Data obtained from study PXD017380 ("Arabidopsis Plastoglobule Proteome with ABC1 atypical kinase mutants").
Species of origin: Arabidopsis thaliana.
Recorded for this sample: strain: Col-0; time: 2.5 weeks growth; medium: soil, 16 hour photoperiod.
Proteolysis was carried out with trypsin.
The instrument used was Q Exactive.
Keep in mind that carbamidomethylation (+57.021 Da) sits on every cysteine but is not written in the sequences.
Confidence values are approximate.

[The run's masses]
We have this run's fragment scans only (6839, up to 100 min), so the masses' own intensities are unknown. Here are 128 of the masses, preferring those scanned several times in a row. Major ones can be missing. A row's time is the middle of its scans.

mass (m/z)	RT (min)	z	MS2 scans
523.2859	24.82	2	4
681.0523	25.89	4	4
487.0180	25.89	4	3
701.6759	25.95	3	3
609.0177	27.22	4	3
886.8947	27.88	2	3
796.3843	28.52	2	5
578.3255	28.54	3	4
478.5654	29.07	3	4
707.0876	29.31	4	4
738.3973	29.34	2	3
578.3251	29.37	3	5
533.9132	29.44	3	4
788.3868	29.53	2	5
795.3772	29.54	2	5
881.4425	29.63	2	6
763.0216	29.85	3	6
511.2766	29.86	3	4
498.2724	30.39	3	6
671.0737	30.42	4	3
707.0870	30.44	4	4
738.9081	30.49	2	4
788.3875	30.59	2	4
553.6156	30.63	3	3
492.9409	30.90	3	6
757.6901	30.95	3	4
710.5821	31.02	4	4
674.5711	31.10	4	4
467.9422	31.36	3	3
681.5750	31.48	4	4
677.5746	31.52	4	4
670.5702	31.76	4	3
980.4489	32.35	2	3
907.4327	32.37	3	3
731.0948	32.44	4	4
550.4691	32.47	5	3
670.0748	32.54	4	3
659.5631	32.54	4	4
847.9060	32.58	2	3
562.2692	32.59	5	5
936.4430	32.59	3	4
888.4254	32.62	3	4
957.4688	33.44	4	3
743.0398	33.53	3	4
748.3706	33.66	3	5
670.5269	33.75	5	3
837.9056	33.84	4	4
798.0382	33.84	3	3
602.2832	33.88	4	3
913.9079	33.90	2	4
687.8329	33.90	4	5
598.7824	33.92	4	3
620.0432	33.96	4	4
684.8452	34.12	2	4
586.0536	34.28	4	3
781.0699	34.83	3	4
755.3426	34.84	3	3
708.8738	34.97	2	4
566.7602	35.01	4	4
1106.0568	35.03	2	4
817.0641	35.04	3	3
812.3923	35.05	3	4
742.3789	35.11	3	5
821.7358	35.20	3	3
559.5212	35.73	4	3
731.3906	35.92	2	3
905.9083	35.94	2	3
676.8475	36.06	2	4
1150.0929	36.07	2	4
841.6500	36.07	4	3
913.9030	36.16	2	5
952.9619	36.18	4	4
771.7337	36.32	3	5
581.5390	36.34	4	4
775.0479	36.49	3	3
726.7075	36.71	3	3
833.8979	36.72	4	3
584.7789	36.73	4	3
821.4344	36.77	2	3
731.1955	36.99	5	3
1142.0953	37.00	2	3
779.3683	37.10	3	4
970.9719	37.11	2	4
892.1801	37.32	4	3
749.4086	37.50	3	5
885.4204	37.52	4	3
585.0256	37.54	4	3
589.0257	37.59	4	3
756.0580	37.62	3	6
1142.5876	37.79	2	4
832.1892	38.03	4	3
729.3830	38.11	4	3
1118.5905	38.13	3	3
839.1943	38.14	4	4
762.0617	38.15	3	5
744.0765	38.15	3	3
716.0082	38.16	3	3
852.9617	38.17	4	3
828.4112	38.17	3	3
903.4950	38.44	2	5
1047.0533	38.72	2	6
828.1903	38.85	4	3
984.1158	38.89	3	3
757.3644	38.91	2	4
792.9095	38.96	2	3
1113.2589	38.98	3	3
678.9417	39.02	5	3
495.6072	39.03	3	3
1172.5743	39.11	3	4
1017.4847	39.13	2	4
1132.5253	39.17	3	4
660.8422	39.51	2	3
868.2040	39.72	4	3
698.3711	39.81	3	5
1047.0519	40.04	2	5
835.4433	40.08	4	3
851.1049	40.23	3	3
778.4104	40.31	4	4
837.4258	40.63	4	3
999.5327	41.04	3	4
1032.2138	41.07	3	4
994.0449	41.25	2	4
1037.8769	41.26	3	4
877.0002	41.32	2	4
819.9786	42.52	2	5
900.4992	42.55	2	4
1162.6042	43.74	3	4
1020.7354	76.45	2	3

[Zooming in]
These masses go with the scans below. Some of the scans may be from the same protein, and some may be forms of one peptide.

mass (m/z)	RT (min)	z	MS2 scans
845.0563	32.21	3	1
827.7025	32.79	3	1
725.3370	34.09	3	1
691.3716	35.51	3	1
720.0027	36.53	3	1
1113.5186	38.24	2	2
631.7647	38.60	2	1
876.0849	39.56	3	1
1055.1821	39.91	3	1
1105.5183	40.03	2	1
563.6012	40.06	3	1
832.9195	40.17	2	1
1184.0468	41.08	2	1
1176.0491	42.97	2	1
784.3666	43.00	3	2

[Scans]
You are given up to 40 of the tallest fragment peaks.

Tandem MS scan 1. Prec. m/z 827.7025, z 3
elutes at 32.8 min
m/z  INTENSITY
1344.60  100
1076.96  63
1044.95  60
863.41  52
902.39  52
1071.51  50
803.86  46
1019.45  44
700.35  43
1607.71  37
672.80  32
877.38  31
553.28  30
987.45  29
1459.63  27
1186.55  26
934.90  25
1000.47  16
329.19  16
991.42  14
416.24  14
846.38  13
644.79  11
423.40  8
First choice: NTLDGLNM[Oxidation]FDGTDAHYFHSGPR (0.99)
Interpreted peaks: 329.19 [y3], 553.28 [y5], 672.80 [y12(2+)], 700.35 [y6], 803.86 [y14(2+)], 846.38 [y7-NH3], 863.41 [y7], 877.38 [y15(2+)], 987.45 [y18-CH4SO(2+)], 1000.47 [y8], 1019.45 [y18(2+)], 1071.51 [y9], 1076.96 [b19(2+)], 1186.55 [y10], 1344.60 [y12], 1459.63 [y13]

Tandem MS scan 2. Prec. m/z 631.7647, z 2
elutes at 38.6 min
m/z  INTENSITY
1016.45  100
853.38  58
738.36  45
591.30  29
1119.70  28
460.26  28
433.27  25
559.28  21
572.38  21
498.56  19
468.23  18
First choice: DMYDFMAVDR (0.99)
Interpreted peaks: 460.26 [y4], 591.30 [y5], 738.36 [y6], 853.38 [y7], 1016.45 [y8]

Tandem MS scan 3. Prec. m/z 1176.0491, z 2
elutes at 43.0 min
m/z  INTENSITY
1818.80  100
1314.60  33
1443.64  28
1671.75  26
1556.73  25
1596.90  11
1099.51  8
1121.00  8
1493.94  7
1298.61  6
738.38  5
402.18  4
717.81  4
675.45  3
First choice: GFSQIFDLESQTMEYTEAVR (0.90)
Interpreted peaks: 402.18 [b4-H2O], 738.38 [y6], 1099.51 [y9], 1314.60 [y11], 1443.64 [y12], 1556.73 [y13], 1671.75 [y14], 1818.80 [y15]

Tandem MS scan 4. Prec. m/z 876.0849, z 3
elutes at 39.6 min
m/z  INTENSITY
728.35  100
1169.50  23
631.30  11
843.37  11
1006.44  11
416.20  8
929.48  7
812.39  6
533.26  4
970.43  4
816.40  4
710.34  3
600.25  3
First choice: FSVQAPGEIPFNGIYYDPPEEEK (0.90)
Interpreted peaks: 631.30 [y5], 710.34 [y6-H2O], 728.35 [y6], 843.37 [y7], 929.48 [b9], 1006.44 [y8], 1169.50 [y9]

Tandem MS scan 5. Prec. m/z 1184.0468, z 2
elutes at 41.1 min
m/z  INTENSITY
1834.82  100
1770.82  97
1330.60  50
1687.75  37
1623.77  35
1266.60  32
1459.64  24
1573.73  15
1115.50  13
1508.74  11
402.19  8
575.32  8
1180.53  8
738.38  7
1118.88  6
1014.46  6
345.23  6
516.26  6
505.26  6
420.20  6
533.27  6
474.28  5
Relative to scan 3, this peptide measures about 16.00 Da heavier. Recurring here: scan 3's y6. Shifted by that mass: scan 3's y9 to 1115.50, y11 to 1330.60, y12 to 1459.64, y14 to 1687.75, y15 to 1834.82.
First choice: GFSQIFDLESQTM[Oxidation]EYTEAVR (0.90)
Interpreted peaks: 345.23 [y3], 533.27 [b5], 575.32 [y5], 738.38 [y6], 1014.46 [y8], 1115.50 [y9], 1266.60 [y11-CH4SO], 1330.60 [y11], 1459.64 [y12], 1687.75 [y14], 1770.82 [y15-CH4SO], 1834.82 [y15]

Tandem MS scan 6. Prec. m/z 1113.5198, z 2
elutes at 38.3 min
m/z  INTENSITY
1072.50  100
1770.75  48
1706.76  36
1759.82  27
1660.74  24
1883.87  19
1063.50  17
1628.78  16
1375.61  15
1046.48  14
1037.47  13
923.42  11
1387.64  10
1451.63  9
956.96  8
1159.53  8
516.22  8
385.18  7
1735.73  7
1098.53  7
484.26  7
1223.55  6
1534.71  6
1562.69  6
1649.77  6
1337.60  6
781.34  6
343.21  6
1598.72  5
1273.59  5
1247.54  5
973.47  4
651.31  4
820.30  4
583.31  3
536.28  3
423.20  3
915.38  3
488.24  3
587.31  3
First choice: AASLIGDFNNWNSNADIM[Oxidation]TR (0.99)
Interpreted peaks: 423.20 [y3], 536.28 [y4], 651.31 [y5], 923.42 [y8], 973.47 [y9-CH4SO], 1037.47 [y9], 1223.55 [y10], 1273.59 [y11-CH4SO], 1337.60 [y11], 1387.64 [y12-CH4SO], 1451.63 [y12], 1534.71 [y13-CH4SO], 1598.72 [y13], 1706.76 [y15-CH4SO], 1770.75 [y15], 1883.87 [y16]

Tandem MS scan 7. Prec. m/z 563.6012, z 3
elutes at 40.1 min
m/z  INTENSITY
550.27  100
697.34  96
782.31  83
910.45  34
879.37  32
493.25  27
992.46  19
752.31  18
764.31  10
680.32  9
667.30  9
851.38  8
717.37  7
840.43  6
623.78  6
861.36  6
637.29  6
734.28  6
First choice: IVLDSDDPLFGGFNR + an aluminium ion in place of three protons (+23.958 Da) (site open) (0.40)
Interpreted peaks: 493.25 [y4], 550.27 [y5], 667.30 [b6], 680.32 [y6-NH3], 697.34 [y6], 764.31 [b7-H2O], 782.31 [b7], 851.38 [a8], 861.36 [b8-H2O], 879.37 [b8], 992.46 [b9]

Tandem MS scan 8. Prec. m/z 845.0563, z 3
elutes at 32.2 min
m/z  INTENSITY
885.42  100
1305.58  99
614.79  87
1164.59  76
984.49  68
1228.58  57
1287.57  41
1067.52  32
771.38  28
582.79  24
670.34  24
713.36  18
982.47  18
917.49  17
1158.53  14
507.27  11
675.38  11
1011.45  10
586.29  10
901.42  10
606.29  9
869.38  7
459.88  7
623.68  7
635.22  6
First choice: IYEAHVGMSSTEPM[Oxidation]VNTYANFR (0.90)
Interpreted peaks: 507.27 [y4], 582.79 [y10-CH4SO(2+)], 614.79 [y10(2+)], 670.34 [y5], 713.36 [b6], 771.38 [y6], 885.42 [y7], 901.42 [b8], 984.49 [y8], 1158.53 [b11-H2O], 1164.59 [y10-CH4SO], 1228.58 [y10], 1287.57 [b12-H2O], 1305.58 [b12]

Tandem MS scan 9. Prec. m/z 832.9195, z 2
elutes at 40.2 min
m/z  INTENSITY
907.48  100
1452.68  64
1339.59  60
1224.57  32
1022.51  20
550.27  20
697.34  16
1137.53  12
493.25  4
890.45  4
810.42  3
First choice: IVLDSDDPLFGGFNR (0.99)
Interpreted peaks: 493.25 [y4], 550.27 [y5], 697.34 [y6], 810.42 [y7], 890.45 [y8-NH3], 907.48 [y8], 1022.51 [y9], 1137.53 [y10], 1224.57 [y11], 1339.59 [y12], 1452.68 [y13]

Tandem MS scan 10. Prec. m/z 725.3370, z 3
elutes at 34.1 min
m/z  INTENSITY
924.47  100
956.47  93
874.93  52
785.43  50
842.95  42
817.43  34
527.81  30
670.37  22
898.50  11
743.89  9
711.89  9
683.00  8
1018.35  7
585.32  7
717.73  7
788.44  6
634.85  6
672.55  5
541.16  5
First choice: DM[Oxidation]YDFM[Oxidation]AVDRPSTPLIDR (0.99)
Interpreted peaks: 527.81 [y9(2+)], 541.16 [b4], 585.32 [y10(2+)], 634.85 [y11(2+)], 670.37 [y12(2+)], 711.89 [y13-CH4SO(2+)], 743.89 [y13(2+)], 785.43 [y14-CH4SO(2+)], 817.43 [y14(2+)], 874.93 [y15(2+)], 898.50 [y8], 924.47 [y16-CH4SO(2+)], 956.47 [y16(2+)]

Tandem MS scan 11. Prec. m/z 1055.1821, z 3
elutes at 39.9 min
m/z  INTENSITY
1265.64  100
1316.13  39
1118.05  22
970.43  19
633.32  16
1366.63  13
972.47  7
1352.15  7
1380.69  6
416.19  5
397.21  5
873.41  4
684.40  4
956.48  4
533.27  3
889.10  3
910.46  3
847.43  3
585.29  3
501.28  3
First choice: FSVQAPGEIPFNGIYYDPPEEEKYVFK (0.60)
Interpreted peaks: 397.21 [int PGEI], 416.19 [int PFNG], 533.27 [b5], 633.32 [y10(2+)], 684.40 [y5], 910.46 [y14(2+)], 1118.05 [y18(2+)], 1265.64 [y10], 1316.13 [y22(2+)], 1380.69 [y11]

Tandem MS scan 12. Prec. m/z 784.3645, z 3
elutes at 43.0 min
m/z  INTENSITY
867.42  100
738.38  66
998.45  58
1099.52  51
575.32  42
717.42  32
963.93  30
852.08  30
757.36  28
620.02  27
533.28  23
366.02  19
Relative to scan 5, this peptide measures about 16.01 Da lighter. The peaks in common include that scan's b5, y5 and y6. Moved by the same mass: scan 5's y8 to 998.45.
First choice: GFSQIFDLESQTMEYTEAVR (0.90)
Interpreted peaks: 533.28 [b5], 575.32 [y5], 738.38 [y6], 867.42 [y7], 998.45 [y8], 1099.52 [y9]

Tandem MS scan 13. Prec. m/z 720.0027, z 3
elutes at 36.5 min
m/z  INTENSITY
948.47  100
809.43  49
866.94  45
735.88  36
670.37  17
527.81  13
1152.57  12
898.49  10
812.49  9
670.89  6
Against scan 10, the neutral mass is about 16.00 Da lighter. Recurring here: that scan's y8, y9(2+) and y12(2+). Moved by the same mass, divided by the ion's charge: that scan's y13(2+) to 735.88, y14(2+) to 809.43, y15(2+) to 866.94, y16(2+) to 948.47.
First choice: DM[Oxidation]YDFMAVDRPSTPLIDR (0.90)
Interpreted peaks: 527.81 [y9(2+)], 670.37 [y12(2+)], 735.88 [y13(2+)], 809.43 [y14(2+)], 866.94 [y15(2+)], 898.49 [y8], 948.47 [y16(2+)]

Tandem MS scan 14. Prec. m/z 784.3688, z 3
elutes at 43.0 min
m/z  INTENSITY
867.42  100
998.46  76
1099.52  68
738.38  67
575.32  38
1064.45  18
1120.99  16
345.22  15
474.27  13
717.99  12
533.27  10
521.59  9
The same precursor as scan 12 and at about the same time. Recurring here: that scan's b5, y5, y6, y7, y8 and y9.
First choice: GFSQIFDLESQTMEYTEAVR (0.90)
Interpreted peaks: 345.22 [y3], 474.27 [y4], 533.27 [b5], 575.32 [y5], 738.38 [y6], 867.42 [y7], 998.46 [y8], 1099.52 [y9]

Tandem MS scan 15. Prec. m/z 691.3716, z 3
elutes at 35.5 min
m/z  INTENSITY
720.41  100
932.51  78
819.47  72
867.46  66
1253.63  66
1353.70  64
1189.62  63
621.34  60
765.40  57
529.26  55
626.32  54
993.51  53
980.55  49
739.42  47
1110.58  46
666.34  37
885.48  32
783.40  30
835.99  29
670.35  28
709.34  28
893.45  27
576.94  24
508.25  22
First choice: AHELGLVVLM[Oxidation]DIVHSHASK (0.90)
Interpreted peaks: 508.25 [b5], 621.34 [b6], 666.34 [y6], 720.41 [b7], 765.40 [y7], 819.47 [b8], 932.51 [y17(2+)], 993.51 [y9], 1253.63 [y11]

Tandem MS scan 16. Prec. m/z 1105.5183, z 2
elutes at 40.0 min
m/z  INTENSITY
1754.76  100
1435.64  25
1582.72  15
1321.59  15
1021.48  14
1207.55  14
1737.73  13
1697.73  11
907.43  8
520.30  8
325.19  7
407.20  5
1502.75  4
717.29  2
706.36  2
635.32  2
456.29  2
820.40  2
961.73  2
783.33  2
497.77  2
Relative to scan 6, the neutral mass is about 16.00 Da lighter. Moved by the same mass: that scan's y3 to 407.20, y5 to 635.32, y8 to 907.43, y9 to 1021.48, y10 to 1207.55.
First choice: AASLIGDFNNWNSNADIMTR (0.99)
Interpreted peaks: 325.19 [b4-H2O], 407.20 [y3], 456.29 [b5], 520.30 [y4], 635.32 [y5], 706.36 [y6], 783.33 [y13-NH3(2+)], 820.40 [y7], 907.43 [y8], 1021.48 [y9], 1207.55 [y10], 1321.59 [y11], 1435.64 [y12], 1582.72 [y13], 1697.73 [y14], 1737.73 [y15-NH3], 1754.76 [y15]

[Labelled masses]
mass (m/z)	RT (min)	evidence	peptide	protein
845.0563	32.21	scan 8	IYEAHVGMSSTEPM[Oxidation]VNTYANFR	SBE2.2
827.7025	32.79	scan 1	NTLDGLNM[Oxidation]FDGTDAHYFHSGPR	SBE2.2
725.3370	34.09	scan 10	DM[Oxidation]YDFM[Oxidation]AVDRPSTPLIDR	SBE2.2
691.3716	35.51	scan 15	AHELGLVVLM[Oxidation]DIVHSHASK	SBE2.2 (or a close relative)
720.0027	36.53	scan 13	DM[Oxidation]YDFMAVDRPSTPLIDR	SBE2.2
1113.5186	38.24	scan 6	AASLIGDFNNWNSNADIM[Oxidation]TR	SBE2.2
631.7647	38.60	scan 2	DMYDFMAVDR	SBE2.2 (or a close relative)
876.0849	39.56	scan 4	FSVQAPGEIPFNGIYYDPPEEEK	SBE2.2
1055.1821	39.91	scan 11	FSVQAPGEIPFNGIYYDPPEEEKYVFK (uncertain)	SBE2.2, if the peptide is right
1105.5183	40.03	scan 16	AASLIGDFNNWNSNADIMTR	SBE2.2
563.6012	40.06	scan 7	IVLDSDDPLFGGFNR with an aluminium ion in place of three protons (+23.958 Da); the site is not settled (only a guess)	SBE2.2, if the peptide is right
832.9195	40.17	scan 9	IVLDSDDPLFGGFNR	SBE2.2
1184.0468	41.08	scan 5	GFSQIFDLESQTM[Oxidation]EYTEAVR	SBE2.2
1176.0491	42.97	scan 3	GFSQIFDLESQTMEYTEAVR	SBE2.2
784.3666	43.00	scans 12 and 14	GFSQIFDLESQTMEYTEAVR	SBE2.2

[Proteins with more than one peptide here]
- Scans 1, 2, 3, 4, 5, 6, 8, 9, 10, 12, 13, 14, 15 and 16: 9 peptides of 1,4-alpha-glucan-branching enzyme 2-2, chloroplastic/amyloplastic (SBE2.2, Q9LZS3). These scans cover residues 78-97, 190-209, 255-277, 293-314, 370-410, 591-608 and 752-766 of its 805 residues. 2 of the peptides could also come from a close relative. Scans 7 and 11 may belong here too.